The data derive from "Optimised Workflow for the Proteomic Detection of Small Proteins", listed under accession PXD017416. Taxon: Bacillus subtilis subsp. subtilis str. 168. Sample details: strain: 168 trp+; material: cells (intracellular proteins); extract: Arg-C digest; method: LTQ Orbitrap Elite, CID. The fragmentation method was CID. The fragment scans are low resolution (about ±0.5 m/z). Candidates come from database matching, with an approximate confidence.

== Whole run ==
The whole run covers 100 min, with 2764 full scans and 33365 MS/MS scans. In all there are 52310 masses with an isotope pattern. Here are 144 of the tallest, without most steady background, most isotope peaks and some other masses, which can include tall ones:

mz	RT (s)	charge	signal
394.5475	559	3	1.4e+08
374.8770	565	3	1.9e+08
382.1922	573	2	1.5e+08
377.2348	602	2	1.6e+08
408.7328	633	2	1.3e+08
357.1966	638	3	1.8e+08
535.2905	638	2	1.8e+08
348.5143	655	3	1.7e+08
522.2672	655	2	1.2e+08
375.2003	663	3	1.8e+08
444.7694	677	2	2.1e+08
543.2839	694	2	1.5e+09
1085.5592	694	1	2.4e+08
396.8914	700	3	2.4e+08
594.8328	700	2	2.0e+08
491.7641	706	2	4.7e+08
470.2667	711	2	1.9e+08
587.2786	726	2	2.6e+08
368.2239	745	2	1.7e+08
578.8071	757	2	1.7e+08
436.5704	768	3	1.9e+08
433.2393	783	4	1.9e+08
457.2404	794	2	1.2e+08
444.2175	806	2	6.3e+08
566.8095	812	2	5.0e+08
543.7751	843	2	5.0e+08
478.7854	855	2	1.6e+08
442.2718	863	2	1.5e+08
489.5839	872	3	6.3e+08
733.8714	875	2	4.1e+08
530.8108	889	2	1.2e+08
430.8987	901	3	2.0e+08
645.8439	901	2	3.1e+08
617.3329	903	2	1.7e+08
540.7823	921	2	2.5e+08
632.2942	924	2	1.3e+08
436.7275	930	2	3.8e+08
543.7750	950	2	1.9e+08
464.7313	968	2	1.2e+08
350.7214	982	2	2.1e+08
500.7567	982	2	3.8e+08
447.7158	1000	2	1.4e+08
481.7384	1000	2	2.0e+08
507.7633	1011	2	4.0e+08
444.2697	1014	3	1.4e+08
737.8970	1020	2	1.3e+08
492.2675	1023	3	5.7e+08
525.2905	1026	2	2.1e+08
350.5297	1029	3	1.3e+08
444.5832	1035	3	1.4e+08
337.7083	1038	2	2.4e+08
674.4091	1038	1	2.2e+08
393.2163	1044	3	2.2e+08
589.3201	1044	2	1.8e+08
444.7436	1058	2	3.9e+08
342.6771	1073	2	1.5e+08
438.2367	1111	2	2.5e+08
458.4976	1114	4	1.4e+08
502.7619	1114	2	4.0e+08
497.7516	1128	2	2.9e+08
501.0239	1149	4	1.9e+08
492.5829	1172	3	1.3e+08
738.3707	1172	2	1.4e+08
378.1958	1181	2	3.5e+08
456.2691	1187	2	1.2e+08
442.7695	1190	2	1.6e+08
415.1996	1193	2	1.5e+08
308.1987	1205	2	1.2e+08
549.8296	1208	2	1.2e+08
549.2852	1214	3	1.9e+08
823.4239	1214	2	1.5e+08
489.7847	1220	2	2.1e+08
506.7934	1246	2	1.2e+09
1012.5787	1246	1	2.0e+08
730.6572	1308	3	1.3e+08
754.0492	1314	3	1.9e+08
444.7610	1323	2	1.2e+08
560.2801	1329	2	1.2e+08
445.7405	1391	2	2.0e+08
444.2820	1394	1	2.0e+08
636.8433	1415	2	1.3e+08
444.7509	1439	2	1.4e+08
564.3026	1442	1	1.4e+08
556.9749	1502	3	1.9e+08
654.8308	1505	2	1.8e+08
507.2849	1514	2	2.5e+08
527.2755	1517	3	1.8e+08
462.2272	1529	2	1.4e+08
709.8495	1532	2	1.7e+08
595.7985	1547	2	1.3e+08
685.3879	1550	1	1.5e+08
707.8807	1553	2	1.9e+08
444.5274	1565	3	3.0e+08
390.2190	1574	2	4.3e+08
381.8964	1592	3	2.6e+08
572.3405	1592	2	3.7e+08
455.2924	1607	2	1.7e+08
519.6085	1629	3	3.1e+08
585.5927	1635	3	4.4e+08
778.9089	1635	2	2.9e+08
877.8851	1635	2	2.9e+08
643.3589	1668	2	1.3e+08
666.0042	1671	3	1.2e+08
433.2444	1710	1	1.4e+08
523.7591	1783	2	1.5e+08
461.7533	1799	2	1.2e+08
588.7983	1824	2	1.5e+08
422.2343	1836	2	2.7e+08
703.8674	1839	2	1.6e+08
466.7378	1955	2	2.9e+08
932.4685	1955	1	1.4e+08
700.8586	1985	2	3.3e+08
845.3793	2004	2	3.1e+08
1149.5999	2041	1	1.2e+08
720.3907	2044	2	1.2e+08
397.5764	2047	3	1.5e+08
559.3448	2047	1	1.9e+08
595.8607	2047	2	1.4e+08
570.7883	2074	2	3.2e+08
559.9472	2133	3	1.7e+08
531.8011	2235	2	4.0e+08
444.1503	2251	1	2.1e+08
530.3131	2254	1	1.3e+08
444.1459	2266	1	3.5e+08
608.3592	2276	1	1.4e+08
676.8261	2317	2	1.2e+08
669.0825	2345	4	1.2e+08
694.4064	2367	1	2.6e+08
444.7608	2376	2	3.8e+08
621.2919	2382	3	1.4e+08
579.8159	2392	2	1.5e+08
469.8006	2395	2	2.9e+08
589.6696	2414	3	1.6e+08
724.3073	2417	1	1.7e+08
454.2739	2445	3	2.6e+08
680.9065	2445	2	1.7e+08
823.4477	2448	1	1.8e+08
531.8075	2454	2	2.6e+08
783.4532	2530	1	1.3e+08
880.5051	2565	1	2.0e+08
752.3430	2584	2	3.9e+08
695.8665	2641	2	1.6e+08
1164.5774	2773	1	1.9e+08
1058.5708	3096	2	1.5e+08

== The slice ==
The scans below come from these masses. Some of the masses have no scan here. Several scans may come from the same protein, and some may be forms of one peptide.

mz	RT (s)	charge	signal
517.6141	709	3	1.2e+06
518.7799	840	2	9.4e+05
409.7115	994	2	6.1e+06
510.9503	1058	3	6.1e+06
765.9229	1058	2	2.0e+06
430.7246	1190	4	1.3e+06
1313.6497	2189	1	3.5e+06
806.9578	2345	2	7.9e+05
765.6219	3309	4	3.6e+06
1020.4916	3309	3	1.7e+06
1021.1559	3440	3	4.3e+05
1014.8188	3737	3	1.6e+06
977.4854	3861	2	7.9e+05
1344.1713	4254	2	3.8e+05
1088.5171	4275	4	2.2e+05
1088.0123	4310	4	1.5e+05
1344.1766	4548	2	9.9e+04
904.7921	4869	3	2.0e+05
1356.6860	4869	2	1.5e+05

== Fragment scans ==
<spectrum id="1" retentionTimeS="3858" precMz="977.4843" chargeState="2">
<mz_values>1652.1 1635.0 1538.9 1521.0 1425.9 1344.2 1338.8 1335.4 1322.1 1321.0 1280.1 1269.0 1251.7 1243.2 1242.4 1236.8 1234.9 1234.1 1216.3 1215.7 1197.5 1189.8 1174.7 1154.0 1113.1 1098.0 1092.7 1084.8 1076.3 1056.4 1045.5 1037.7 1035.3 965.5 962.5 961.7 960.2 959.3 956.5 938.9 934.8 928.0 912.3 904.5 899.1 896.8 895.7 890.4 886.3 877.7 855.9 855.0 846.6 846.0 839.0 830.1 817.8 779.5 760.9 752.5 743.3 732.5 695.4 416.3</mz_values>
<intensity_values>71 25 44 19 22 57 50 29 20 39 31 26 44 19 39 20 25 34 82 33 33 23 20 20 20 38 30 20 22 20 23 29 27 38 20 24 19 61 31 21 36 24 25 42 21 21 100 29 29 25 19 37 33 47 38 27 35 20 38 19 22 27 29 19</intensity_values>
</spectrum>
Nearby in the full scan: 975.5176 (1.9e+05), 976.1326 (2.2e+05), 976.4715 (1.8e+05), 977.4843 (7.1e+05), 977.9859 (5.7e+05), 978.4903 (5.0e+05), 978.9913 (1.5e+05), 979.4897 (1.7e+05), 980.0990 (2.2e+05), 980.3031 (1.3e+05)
Peak identities: 1652.1 is b14+; 1338.8 is b11+; 1251.7 is b10+; 1538.9 is b13+; 1037.7 is b8+; 1635.0 is b14-NH3+; 1425.9 is b12+; 1174.7 is y11+; 752.5 is a6+; 416.3 is y4+; 1521.0 is b13-H2O+
Potential peptides:
- QLMDEYEKTLSSIIGVQ (99%)
From: UTP--glucose-1-phosphate uridylyltransferase (gtaB, Q05852)

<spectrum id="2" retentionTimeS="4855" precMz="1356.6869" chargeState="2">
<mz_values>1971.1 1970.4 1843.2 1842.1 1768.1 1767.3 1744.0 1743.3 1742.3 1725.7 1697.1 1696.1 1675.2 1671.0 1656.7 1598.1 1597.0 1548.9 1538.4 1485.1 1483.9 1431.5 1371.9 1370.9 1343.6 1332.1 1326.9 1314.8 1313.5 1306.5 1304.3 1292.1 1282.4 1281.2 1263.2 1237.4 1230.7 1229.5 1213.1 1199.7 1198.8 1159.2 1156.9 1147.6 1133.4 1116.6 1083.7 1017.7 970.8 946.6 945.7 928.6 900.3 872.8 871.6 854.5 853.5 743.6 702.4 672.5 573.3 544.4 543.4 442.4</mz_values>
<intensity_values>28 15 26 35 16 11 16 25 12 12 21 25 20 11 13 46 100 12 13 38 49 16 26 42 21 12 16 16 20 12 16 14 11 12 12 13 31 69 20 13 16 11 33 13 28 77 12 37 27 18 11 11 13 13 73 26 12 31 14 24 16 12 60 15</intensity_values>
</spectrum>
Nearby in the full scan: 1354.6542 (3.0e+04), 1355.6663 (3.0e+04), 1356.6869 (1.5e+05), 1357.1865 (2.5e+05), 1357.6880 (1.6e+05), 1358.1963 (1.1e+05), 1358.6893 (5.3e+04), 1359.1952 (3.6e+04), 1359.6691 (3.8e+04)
Peak identities: 1597.0 is y15+; 1116.6 is b10+; 871.6 is y8+; 543.4 is y5+; 1483.9 is y14+; 1598.1 is y15+ isotope; 1370.9 is y13+; 1485.1 is y14+ isotope; 1017.7 is b9+; 1842.1 is b17+; 1156.9 is y22++; 743.6 is y7+; 970.8 is y9+; 1371.9 is y13+ isotope; 854.5 is y8-NH3+; 1843.2 is b17+ isotope; 1696.1 is y16+; 672.5 is y6+; 1697.1 is y16+ isotope; 946.6 is b8+; 1198.8 is y11+; 573.3 is b5+; 1314.8 is a12+; 442.4 is y4+; 702.4 is b6+; 1199.7 is y11+ isotope; 872.8 is y8+ isotope; 1083.7 is y10+; 544.4 is y5+ isotope; 853.5 is y8-H2O+; 928.6 is b8-H2O+
Potential peptides:
- [Delta:H(2)C(2)]-NFIGDEPFAVLLGDDIVQAETPGLR (90%)
From: UTP--glucose-1-phosphate uridylyltransferase (gtaB, Q05852)

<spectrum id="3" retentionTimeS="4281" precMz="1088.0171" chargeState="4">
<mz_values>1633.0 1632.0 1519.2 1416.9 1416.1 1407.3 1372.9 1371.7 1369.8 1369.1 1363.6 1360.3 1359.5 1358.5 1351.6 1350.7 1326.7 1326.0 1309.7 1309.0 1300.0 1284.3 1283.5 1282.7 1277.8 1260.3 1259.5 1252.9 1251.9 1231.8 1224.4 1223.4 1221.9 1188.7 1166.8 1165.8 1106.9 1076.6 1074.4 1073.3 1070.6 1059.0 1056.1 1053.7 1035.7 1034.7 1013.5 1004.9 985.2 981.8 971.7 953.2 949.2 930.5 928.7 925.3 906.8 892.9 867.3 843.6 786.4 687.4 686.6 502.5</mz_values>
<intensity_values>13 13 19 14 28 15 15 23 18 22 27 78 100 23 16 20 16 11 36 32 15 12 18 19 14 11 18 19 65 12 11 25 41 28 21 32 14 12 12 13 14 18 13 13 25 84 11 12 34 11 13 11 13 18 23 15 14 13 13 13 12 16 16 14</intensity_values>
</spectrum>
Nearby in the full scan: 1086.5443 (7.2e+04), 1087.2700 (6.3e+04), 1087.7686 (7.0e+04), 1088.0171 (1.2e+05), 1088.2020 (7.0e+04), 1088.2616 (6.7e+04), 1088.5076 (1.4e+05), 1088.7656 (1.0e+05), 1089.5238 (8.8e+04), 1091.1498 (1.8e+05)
Peak identities: 1359.5 is y24++; 1034.7 is y18++; 1251.9 is y22++; 1221.9 is y32+++; 985.2 is y17++; 1309.0 is y23++; 1165.8 is y20++; 1416.1 is y25++; 1188.7 is y31+++; 1223.4 is y21++; 928.7 is y16++; 930.5 is y7+; 1259.5 is y33+++; 502.5 is y4+; 843.6 is y14++; 892.9 is y15++; 786.4 is b7+; 1013.5 is b9+
Potential peptides:
- MIEEAIVNLTEEFITNGDYVVLAVDSHDEGDQYHPETR (95%)
From: Nicotinamidase (B4122_3330, A0AAP1H7B7)

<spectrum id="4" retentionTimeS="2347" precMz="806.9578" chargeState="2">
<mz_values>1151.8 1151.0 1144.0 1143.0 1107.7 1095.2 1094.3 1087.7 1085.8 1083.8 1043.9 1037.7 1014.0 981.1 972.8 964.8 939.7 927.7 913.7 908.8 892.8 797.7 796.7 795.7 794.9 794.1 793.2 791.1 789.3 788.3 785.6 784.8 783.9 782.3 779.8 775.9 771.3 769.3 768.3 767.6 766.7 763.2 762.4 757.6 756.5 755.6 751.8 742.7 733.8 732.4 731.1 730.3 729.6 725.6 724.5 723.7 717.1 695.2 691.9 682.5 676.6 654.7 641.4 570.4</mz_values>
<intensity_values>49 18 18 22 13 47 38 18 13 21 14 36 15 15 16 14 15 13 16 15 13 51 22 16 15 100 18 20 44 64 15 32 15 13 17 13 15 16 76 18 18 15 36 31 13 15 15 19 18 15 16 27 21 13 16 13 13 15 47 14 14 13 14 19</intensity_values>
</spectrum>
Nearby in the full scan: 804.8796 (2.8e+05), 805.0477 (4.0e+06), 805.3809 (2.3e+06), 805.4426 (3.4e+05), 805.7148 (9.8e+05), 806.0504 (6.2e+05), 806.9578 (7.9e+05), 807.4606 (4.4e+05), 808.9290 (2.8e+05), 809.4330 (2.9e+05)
Peak identities: none made
Potential peptides: not identified

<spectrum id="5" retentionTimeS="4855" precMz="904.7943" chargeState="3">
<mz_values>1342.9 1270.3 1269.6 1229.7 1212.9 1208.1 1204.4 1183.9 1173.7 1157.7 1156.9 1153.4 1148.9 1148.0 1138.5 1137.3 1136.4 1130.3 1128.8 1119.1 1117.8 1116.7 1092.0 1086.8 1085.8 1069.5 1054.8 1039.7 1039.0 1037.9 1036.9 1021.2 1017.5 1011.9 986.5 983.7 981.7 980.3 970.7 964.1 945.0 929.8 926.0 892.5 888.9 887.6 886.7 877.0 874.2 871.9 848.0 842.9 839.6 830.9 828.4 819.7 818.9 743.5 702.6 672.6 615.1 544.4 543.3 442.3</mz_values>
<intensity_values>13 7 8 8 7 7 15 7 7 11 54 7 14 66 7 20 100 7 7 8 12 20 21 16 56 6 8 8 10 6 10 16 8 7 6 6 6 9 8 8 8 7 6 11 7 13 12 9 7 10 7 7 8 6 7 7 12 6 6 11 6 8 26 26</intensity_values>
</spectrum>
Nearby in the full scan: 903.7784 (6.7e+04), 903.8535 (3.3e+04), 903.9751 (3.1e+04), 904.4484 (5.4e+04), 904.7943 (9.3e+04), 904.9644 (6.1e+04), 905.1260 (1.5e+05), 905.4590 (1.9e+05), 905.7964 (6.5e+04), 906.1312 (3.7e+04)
The same neutral mass as scan 2, at another charge and at about the same time. Recurring here: scan 2's b9+, b10+, y4+, y5+, y6+, y7+, y9+ and y22++.
Peak identities: 1136.4 is b21++; 1148.0 is y22-H2O++; 1085.8 is b20++; 1156.9 is y22++; 442.3 is y4+; 543.3 is y5+; 1116.7 is b10+; 1021.2 is b19++; 1204.4 is b23-H2O++ or y23-H2O++; 1342.9 is b12+; 1117.8 is b10+ isotope; 672.6 is y6+; 871.9 is b16++ or y8+; 1269.6 is b24++; 970.7 is y9+; 1017.5 is b9+; 1229.7 is b11+; 544.4 is y5+ isotope; 702.6 is b6+; 743.5 is y7+
Potential peptides:
- [Delta:H(2)C(2)]-NFIGDEPFAVLLGDDIVQAETPGLR (80%)
From: UTP--glucose-1-phosphate uridylyltransferase (gtaB, Q05852), if the peptide is right

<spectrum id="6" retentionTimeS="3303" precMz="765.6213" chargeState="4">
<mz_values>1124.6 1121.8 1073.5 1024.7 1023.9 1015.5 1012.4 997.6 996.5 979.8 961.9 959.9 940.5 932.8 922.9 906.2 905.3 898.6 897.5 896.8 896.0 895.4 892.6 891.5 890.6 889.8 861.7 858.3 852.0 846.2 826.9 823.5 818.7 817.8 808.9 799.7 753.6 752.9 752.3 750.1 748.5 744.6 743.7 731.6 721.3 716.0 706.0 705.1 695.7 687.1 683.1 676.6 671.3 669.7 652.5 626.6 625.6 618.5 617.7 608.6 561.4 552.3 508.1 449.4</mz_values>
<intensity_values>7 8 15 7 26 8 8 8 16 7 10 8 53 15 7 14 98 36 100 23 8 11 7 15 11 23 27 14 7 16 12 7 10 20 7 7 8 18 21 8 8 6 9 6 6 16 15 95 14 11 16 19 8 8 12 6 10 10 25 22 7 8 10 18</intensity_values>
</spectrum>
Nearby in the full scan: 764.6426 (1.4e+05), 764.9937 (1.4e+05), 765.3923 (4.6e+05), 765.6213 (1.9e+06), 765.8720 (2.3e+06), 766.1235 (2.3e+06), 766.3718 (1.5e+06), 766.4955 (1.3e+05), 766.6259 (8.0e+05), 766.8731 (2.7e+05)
Peak identities: 897.5 is y7+; 905.3 is y16++; 705.1 is y12++; 940.5 is y24+++; 898.6 is y7+ isotope; 861.7 is y15++; 676.6 is y11++; 449.4 is y7++; 846.2 is b15-H2O++; 996.5 is y8+; 891.5 is b7-H2O+; 826.9 is b14++; 961.9 is y17++; 997.6 is y8+ isotope; 671.3 is y5+; 1012.4 is y18++; 1124.6 is y9+; 892.6 is b7-H2O+ isotope
Potential peptides:
- QLMDEYEKTLSSIIGVQQVPEEETHR (99%)
From: UTP--glucose-1-phosphate uridylyltransferase (gtaB, Q05852)

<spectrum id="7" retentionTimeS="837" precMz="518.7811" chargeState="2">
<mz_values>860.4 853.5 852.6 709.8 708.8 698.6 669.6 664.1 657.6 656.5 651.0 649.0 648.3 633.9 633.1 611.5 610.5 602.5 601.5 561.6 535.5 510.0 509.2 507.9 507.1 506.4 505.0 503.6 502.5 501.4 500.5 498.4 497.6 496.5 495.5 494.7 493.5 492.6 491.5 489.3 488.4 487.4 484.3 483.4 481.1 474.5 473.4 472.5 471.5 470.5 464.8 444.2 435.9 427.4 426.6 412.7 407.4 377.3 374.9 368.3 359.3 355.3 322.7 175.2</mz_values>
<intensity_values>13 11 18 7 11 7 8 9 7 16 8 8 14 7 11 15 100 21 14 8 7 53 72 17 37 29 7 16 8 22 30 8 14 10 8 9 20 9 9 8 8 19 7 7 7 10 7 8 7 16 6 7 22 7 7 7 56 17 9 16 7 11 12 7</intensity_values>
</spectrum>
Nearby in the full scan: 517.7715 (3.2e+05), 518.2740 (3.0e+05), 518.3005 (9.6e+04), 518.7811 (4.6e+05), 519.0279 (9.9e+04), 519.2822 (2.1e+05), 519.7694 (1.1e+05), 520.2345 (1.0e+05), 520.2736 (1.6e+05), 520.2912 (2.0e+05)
Peak identities: none made
Potential peptides: not identified

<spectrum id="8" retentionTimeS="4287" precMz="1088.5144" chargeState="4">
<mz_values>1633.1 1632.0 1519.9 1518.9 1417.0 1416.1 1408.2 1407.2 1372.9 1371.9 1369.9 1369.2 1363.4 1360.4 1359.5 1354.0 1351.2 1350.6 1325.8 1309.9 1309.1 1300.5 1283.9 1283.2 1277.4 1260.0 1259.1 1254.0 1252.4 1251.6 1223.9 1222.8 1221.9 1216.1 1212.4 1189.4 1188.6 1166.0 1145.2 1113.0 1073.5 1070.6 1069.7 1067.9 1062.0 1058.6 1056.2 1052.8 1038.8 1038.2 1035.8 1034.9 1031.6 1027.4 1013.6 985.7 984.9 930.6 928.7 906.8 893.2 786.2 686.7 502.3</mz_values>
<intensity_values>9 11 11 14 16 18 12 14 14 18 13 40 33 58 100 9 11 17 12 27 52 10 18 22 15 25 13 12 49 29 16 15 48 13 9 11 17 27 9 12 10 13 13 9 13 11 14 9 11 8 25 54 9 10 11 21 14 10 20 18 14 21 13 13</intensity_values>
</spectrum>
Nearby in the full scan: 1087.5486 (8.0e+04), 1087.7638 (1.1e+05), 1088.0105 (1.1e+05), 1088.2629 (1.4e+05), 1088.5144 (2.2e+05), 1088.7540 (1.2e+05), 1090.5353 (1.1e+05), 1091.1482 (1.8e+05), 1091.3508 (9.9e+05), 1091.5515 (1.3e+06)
Peak identities: 1359.5 is y24++; 1034.9 is y18++; 1309.1 is y23++; 1221.9 is y32+++; 1251.6 is y22++; 1166.0 is y20++; 786.2 is b7+ or y13++; 1416.1 is y25++; 1407.2 is y37+++ or y25-H2O++; 502.3 is y4+; 1013.6 is b9+; 1027.4 is y8-H2O+; 930.6 is y7+
Potential peptides:
- MIEEAIVNLTEEFITN[Deamidated]GDYVVLAVDSHDEGDQYHPETR with an M+1 precursor (75%)
- MIEEAIVNLTEEFITNGDYVVLAVDSHDEGDQYHPETR with an M+2 precursor (5%)
- MIEEAIVNLTEEFITNGDYVVLAVDSHDEGDQ[Deamidated]YHPETR with an M+1 precursor (5%)
From: Nicotinamidase (B4122_3330, A0AAP1H7B7)

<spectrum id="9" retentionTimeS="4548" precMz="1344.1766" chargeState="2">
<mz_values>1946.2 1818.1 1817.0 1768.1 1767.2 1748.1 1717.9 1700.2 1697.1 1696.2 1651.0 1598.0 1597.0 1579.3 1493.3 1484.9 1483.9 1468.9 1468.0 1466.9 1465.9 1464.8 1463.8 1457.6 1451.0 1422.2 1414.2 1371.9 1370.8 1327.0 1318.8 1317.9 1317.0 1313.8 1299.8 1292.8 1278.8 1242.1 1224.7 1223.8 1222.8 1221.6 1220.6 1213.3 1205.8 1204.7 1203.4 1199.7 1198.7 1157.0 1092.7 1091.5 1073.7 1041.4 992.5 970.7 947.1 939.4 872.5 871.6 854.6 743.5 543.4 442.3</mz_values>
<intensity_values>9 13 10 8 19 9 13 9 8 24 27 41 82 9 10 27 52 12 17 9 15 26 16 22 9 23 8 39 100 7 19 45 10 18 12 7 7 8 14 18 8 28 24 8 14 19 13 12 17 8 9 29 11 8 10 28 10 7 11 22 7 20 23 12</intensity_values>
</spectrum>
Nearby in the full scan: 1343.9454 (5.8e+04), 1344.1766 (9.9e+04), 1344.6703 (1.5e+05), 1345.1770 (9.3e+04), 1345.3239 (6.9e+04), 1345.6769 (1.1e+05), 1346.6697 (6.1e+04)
Relative to scan 2, this peptide measures about 25.02 Da lighter. The peaks in common include that scan's y8+, y9+, y11+, y13+, y14+, y15+, y16+ and y22++. Moved by the same mass: that scan's b9+ to 992.5, b17+ to 1817.0.
Peak identities: 1370.8 is y13+; 1597.0 is y15+; 1483.9 is y14+; 1317.9 is b12+; 1598.0 is y15+ isotope; 1371.9 is y13+ isotope; 970.7 is y9+; 1484.9 is y14+ isotope; 1696.2 is y16+; 543.4 is y5+; 871.6 is y8+; 743.5 is y7+; 1318.8 is b12+ isotope; 1204.7 is b11+; 1767.2 is y17+; 1313.8 is y12+; 1198.7 is y11+; 1205.8 is b11+ isotope; 1818.1 is b17+ isotope; 1717.9 is b16+; 442.3 is y4+; 1199.7 is y11+ isotope; 1299.8 is b12-H2O+; 872.5 is y8+ isotope; 1073.7 is b10-H2O+; 992.5 is b9+; 1817.0 is b17+; 1697.1 is y16+ isotope; 1157.0 is y22++; 1213.3 is y23++; 1768.1 is y17+ isotope; 854.6 is y8-NH3+
Potential peptides:
- N[Deamidated]FIGDEPFAVLLGDDIVQAETPGLR (90%)
From: UTP--glucose-1-phosphate uridylyltransferase (gtaB, Q05852)

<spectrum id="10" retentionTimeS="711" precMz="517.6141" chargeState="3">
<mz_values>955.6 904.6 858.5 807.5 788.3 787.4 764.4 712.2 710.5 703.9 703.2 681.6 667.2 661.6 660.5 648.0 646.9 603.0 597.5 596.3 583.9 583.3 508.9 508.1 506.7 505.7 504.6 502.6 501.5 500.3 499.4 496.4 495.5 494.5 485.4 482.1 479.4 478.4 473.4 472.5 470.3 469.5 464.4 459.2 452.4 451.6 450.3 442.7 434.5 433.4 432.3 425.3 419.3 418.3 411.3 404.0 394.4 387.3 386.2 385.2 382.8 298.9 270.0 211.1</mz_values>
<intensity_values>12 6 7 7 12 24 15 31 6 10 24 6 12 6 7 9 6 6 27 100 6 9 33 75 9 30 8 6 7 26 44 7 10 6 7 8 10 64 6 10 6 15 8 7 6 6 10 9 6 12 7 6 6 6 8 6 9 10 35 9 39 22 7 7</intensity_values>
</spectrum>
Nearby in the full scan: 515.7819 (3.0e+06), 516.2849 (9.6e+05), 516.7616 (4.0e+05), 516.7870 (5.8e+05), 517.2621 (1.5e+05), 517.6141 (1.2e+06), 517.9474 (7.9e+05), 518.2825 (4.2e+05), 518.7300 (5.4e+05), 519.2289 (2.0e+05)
Peak identities: 596.3 is y5+; 478.4 is b9++; 499.4 is y4+; 382.8 is y7++; 386.2 is y3+; 712.2 is y13++; 597.5 is y5+ isotope; 787.4 is b7+; 298.9 is y5++; 764.4 is y7+; 788.3 is b7+ isotope; 667.2 is y6+; 387.3 is y3+ isotope; 394.4 is b7++; 385.2 is b7-H2O++; 648.0 is y12++; 442.7 is b8++; 583.3 is b11++ or b5-H2O+; 418.3 is y8++
Potential peptides:
- KQSKEDAPAPIPNR (99%)
From: Membrane protein YqfB (yqfB, P54467)

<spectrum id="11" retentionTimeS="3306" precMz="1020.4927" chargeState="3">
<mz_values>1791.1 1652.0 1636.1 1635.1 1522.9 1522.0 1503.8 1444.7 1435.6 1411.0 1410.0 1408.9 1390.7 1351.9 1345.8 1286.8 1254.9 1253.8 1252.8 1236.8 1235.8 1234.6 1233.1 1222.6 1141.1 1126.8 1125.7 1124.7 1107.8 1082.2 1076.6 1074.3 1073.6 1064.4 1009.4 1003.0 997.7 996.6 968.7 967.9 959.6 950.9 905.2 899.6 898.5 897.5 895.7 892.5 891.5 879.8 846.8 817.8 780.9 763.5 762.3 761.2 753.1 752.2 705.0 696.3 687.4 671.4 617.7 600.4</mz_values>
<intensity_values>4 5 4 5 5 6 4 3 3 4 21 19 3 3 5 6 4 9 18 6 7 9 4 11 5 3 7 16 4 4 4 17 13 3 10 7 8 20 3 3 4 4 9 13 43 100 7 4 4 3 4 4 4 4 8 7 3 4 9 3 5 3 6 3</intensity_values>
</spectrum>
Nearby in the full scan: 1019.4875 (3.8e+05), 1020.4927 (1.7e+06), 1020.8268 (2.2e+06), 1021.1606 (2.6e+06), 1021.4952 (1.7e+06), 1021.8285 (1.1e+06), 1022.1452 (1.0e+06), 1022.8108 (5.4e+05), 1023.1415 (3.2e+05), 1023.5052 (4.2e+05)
Same neutral mass as scan 6, at another charge and at about the same time. Shared peaks include that scan's y5+, y7+, y8+, y9+ and y12++.
Peak identities: 897.5 is y7+; 898.5 is y7+ isotope; 1410.0 is y24++; 996.6 is y8+; 1408.9 is y12+; 1252.8 is y10+; 1124.7 is y9+; 1222.6 is y21++; 1234.6 is b10-NH3+ or y10-H2O+; 1253.8 is y10+ isotope; 705.0 is y12++; 997.7 is y8+ isotope; 1125.7 is y9+ isotope; 1522.0 is y13+; 1286.8 is y22++; 1522.9 is y13+ isotope; 1635.1 is y14+; 1652.0 is b14+; 1082.2 is b19++; 891.5 is b7-H2O+; 1107.8 is y9-NH3+; 1636.1 is y14+ isotope; 968.7 is b17++; 600.4 is b5-NH3+; 1351.9 is y11+; 671.4 is y5+
Potential peptides:
- QLMDEYEKTLSSIIGVQQVPEEETHR (99%)
From: UTP--glucose-1-phosphate uridylyltransferase (gtaB, Q05852)

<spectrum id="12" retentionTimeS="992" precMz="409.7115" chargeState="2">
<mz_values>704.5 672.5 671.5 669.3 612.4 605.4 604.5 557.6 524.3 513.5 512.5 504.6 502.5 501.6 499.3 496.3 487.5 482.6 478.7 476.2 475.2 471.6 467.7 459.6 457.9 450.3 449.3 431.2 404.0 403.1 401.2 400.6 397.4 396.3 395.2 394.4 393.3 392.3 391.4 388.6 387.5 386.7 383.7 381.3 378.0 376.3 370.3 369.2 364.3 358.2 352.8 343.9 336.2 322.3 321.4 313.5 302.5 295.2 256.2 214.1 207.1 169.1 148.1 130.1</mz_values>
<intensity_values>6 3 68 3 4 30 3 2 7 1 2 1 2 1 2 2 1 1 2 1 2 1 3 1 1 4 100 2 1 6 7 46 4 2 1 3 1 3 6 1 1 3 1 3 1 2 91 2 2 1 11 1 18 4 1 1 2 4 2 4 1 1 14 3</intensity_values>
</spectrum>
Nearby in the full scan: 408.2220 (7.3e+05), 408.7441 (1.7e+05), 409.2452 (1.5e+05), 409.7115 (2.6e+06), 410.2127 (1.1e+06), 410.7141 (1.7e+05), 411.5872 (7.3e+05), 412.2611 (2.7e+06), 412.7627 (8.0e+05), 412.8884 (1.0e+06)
Peak identities: none made
Potential peptides: no confident match

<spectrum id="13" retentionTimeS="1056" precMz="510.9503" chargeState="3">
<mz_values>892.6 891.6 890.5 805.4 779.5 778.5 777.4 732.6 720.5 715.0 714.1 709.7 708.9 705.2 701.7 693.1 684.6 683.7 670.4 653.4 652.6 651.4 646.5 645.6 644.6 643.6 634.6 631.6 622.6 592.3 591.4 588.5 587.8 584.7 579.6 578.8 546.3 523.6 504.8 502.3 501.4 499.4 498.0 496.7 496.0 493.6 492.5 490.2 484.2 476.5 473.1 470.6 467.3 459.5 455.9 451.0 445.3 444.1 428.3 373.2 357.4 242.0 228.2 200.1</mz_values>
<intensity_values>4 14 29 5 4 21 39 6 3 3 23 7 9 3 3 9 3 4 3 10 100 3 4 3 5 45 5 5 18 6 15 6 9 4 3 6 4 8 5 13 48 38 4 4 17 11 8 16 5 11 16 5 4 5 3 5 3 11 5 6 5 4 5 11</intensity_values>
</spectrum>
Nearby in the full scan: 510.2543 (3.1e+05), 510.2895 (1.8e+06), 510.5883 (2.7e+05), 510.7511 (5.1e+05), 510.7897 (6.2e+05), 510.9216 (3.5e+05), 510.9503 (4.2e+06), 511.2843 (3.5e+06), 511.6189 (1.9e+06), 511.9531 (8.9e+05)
Peak identities: 652.6 is y11++; 643.6 is y11-H2O++; 473.1 is y12+++; 200.1 is a2+; 587.8 is y10++; 708.9 is y12++; 693.1 is b12++; 523.6 is y9++; 732.6 is y6+; 228.2 is b2+; 459.5 is y8++
Potential peptides:
- NLEEKGKTELLEK (99%)
From: UTP--glucose-1-phosphate uridylyltransferase (gtaB, Q05852)

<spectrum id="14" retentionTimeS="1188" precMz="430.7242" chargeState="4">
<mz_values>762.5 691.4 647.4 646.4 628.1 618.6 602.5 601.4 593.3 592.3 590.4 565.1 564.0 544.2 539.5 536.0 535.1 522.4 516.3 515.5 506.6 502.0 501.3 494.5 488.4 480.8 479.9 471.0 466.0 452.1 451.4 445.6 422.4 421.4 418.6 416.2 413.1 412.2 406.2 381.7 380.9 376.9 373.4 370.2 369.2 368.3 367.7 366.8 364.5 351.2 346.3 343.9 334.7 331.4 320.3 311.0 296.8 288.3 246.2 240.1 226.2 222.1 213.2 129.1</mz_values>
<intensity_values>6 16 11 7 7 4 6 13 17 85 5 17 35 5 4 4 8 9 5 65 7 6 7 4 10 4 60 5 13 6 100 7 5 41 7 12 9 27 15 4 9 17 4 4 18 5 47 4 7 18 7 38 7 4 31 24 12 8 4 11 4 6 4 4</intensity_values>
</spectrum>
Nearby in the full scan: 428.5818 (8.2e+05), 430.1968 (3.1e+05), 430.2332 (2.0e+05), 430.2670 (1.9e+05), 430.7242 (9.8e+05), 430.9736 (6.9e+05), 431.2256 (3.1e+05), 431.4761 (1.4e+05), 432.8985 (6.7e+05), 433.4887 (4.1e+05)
Peak identities: 451.4 is y12+++; 592.3 is y4+; 515.5 is b10++; 479.9 is b9++; 343.9 is b10+++; 564.0 is y10++; 320.3 is b9+++; 369.2 is b3+; 351.2 is b3-H2O+; 593.3 is y4+ isotope; 691.4 is y5+; 406.2 is y3+; 296.8 is y4++; 240.1 is b2+; 222.1 is b2-H2O+; 246.2 is y2+; 370.2 is b3+ isotope
Potential peptides:
- [Gln->pyro-Glu]-QKEPKGLGHAVWC[Carbamidomethyl]AR (99%)
From: UTP--glucose-1-phosphate uridylyltransferase (gtaB, Q05852)

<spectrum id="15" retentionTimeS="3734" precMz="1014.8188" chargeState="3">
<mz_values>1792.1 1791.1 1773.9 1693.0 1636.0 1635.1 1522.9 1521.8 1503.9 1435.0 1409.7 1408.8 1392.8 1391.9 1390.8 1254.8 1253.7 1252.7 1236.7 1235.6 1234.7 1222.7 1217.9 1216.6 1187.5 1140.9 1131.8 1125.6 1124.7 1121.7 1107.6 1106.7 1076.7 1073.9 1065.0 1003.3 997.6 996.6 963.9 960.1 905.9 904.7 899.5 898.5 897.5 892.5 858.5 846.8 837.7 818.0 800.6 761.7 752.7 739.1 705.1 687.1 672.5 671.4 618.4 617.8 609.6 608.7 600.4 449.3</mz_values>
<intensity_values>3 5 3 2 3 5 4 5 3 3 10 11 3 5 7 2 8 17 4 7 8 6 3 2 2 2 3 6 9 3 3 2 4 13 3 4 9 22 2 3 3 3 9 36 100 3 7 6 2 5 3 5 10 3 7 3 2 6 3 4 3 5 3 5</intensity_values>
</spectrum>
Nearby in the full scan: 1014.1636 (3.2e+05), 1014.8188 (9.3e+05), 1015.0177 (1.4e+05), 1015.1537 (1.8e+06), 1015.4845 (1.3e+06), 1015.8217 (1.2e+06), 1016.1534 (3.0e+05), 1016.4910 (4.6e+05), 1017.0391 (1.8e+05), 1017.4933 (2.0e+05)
Relative to scan 6, the neutral mass is about 17.02 Da lighter. The peaks in common include scan 6's y5+, y7+, y7++, y8+ and y9+.
Peak identities: 897.5 is y7+; 898.5 is y7+ isotope; 996.6 is y8+; 1252.7 is y10+; 1073.9 is b19++; 1408.8 is y12+; 752.7 is b13-H2O++ or y13-H2O++; 1124.7 is y9+; 997.6 is y8+ isotope; 1234.7 is b10+; 1253.7 is y10+ isotope; 1235.6 is b10+ isotope; 1125.6 is y9+ isotope; 671.4 is y5+; 1791.1 is b16+; 449.3 is y7++; 1435.0 is b25++; 1121.7 is b9+; 1792.1 is b16+ isotope; 892.5 is b7+; 600.4 is b5+; 1107.6 is y9-NH3+; 960.1 is b17++; 800.6 is y6+; 1106.7 is y9-H2O+; 1140.9 is y20++; 672.5 is y5+ isotope
Potential peptides:
- [Gln->pyro-Glu]-QLMDEYEKTLSSIIGVQQVPEEETHR (99%)
From: UTP--glucose-1-phosphate uridylyltransferase (gtaB, Q05852)

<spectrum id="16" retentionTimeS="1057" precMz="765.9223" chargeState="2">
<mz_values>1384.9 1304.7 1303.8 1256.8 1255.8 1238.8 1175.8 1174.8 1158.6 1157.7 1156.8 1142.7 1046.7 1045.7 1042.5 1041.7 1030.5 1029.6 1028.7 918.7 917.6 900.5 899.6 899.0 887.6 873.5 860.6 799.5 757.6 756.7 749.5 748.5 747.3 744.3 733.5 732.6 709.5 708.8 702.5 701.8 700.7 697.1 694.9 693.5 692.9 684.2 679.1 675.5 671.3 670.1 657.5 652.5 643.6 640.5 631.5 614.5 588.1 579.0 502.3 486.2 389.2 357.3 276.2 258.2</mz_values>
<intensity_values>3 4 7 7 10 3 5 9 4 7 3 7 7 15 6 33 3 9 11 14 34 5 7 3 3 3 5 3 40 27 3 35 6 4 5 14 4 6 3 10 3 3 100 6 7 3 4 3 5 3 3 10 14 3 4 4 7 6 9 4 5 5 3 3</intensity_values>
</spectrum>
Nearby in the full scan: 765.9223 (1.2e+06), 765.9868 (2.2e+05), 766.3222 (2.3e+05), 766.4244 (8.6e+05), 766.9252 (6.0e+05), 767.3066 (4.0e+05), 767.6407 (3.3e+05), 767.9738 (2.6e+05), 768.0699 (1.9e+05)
Peak identities: 917.6 is y8+; 756.7 is prec-H2O++; 1045.7 is y9+; 643.6 is y11-H2O++; 732.6 is y6+; 918.7 is y8+ isotope; 1028.7 is y9-NH3+; 652.5 is y11++; 1255.8 is b11+; 1029.6 is b9+; 502.3 is y4+; 1174.8 is y10+; 1157.7 is y10-NH3+; 899.6 is y8-H2O+; 1256.8 is b11+ isotope; 1142.7 is b10+; 1303.8 is y11+; 1046.7 is y9+ isotope; 389.2 is y3+; 733.5 is y6+ isotope; 1175.8 is y10+ isotope; 860.6 is y7+; 357.3 is b3+; 671.3 is b6+; 1304.7 is y11+ isotope; 486.2 is b4+; 1158.6 is y10-NH3+ isotope; 631.5 is y5+; 258.2 is y2-H2O+; 1030.5 is b9+ isotope; 1384.9 is b12+; 799.5 is b7+; 276.2 is y2+
Potential peptides:
- NLEEKGKTELLEK (99%)
From: UTP--glucose-1-phosphate uridylyltransferase (gtaB, Q05852)

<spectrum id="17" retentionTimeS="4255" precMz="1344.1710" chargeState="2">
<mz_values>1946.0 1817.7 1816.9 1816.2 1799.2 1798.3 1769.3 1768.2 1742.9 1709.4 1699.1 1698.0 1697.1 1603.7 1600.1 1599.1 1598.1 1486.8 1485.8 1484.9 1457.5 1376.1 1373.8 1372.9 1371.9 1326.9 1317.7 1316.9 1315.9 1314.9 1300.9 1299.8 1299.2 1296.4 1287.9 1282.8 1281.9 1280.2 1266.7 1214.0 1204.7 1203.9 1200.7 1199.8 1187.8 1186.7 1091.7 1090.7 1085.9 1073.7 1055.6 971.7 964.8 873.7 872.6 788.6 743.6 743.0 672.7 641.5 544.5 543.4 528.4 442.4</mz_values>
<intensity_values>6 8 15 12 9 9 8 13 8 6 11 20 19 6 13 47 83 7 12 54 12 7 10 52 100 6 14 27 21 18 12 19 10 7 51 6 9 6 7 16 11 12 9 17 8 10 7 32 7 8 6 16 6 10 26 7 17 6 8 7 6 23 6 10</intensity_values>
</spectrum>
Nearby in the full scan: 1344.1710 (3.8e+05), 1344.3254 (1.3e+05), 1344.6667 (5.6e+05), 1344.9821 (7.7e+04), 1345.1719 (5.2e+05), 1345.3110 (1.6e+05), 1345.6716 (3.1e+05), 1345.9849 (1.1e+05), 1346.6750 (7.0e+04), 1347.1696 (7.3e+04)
The same precursor as scan 9, but 5 min earlier. A modification may sit on another residue here, which would move the fragments between the two sites. The peaks in common include scan 9's y4+, y5+ and y7+.
Peak identities: 1371.9 is y13+; 1598.1 is y15+; 1484.9 is y14+; 1372.9 is y13+ isotope; 1599.1 is y15+ isotope; 1090.7 is b10+; 1316.9 is b12+; 872.6 is y8+; 543.4 is y5+; 1698.0 is y16+ isotope; 1697.1 is y16+; 1299.8 is b12-NH3+; 1314.9 is y12+; 743.6 is y7+; 1199.8 is y11+; 971.7 is y9+; 1214.0 is y23++; 1317.7 is b12+ isotope; 1768.2 is y17+; 1485.8 is y14+ isotope; 1203.9 is b11+; 1300.9 is b12-NH3+ isotope; 1816.2 is b17+; 1204.7 is b11+ isotope; 1186.7 is b11-NH3+; 442.4 is y4+; 873.7 is y8+ isotope; 1200.7 is y11+ isotope; 672.7 is y6+; 1073.7 is b10-NH3+; 1187.8 is b11-NH3+ isotope; 1769.3 is y17+ isotope; 1091.7 is b10+ isotope; 544.5 is y5+ isotope; 743.0 is y14++
Potential peptides:
- NFIGDEPFAVLLGDDIVQ[Deamidated]AETPGLR (98%)
From: UTP--glucose-1-phosphate uridylyltransferase (gtaB, Q05852)

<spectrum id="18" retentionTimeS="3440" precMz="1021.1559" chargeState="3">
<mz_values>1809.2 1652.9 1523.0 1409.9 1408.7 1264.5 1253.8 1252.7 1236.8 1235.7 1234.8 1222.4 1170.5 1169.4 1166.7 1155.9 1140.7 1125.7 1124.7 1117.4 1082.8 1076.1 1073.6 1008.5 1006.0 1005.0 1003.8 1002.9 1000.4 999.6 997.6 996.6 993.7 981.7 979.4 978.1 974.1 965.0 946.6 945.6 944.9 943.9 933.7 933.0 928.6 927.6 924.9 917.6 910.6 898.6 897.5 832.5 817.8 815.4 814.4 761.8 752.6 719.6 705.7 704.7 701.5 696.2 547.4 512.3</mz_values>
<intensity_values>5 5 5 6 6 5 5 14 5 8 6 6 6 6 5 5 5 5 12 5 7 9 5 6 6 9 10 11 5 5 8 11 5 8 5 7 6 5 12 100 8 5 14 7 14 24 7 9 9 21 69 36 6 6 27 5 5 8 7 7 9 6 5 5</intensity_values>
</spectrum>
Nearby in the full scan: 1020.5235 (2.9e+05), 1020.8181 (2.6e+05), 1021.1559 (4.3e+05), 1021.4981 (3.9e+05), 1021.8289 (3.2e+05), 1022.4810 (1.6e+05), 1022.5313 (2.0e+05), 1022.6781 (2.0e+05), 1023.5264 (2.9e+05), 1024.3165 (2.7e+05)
Peak identities: 897.5 is y7+; 898.6 is y7+ isotope; 1252.7 is y10+ or b10+; 1124.7 is y9+; 996.6 is y8+; 1076.1 is y19++; 910.6 is b7+; 1235.7 is b10-NH3+ or y10-NH3+; 997.6 is y8+ isotope; 1082.8 is b19++; 1222.4 is y21++; 1073.6 is b19-H2O++; 1652.9 is b14+; 752.6 is y13-H2O++; 1140.7 is y20++; 1125.7 is y9+ isotope
Potential peptides:
- Q[Deamidated]LMDEYEKTLSSIIGVQQVPEEETHR with an M+1 precursor (85%)
From: UTP--glucose-1-phosphate uridylyltransferase (gtaB, Q05852)

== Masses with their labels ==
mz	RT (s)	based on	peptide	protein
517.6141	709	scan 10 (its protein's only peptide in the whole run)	KQSKEDAPAPIPNR	yqfB (rests on one peptide)
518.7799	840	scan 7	unknown	-
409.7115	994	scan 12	unknown	-
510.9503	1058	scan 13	NLEEKGKTELLEK	gtaB
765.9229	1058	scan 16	NLEEKGKTELLEK	gtaB
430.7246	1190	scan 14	[Gln->pyro-Glu]-QKEPKGLGHAVWC[Carbamidomethyl]AR	gtaB
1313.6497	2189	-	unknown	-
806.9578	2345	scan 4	unknown	-
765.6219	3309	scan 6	QLMDEYEKTLSSIIGVQQVPEEETHR	gtaB
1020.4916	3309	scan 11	QLMDEYEKTLSSIIGVQQVPEEETHR	gtaB
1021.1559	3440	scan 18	Q[Deamidated]LMDEYEKTLSSIIGVQQVPEEETHR with an M+1 precursor	gtaB
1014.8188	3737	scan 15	[Gln->pyro-Glu]-QLMDEYEKTLSSIIGVQQVPEEETHR	gtaB
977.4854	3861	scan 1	QLMDEYEKTLSSIIGVQ	gtaB
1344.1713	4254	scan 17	NFIGDEPFAVLLGDDIVQ[Deamidated]AETPGLR	gtaB
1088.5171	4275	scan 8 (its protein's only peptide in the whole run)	MIEEAIVNLTEEFITN[Deamidated]GDYVVLAVDSHDEGDQYHPETR with an M+1 precursor (uncertain)	Nicotinamidase (A0AAP1H7B7) (rests on one peptide)
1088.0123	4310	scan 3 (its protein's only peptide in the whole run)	MIEEAIVNLTEEFITNGDYVVLAVDSHDEGDQYHPETR	Nicotinamidase (A0AAP1H7B7) (rests on one peptide)
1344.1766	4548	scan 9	N[Deamidated]FIGDEPFAVLLGDDIVQAETPGLR	gtaB
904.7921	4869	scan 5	[Delta:H(2)C(2)]-NFIGDEPFAVLLGDDIVQAETPGLR (uncertain)	gtaB, if the peptide is right
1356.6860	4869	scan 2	[Delta:H(2)C(2)]-NFIGDEPFAVLLGDDIVQAETPGLR	gtaB

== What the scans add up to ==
- Scans 1, 2, 6, 9, 11, 13, 14, 15, 16, 17 and 18: 5 peptides of UTP--glucose-1-phosphate uridylyltransferase (gtaB, Q05852). These scans cover residues 77-89 and 104-169 of its 292 residues. Scan 5 may belong here too.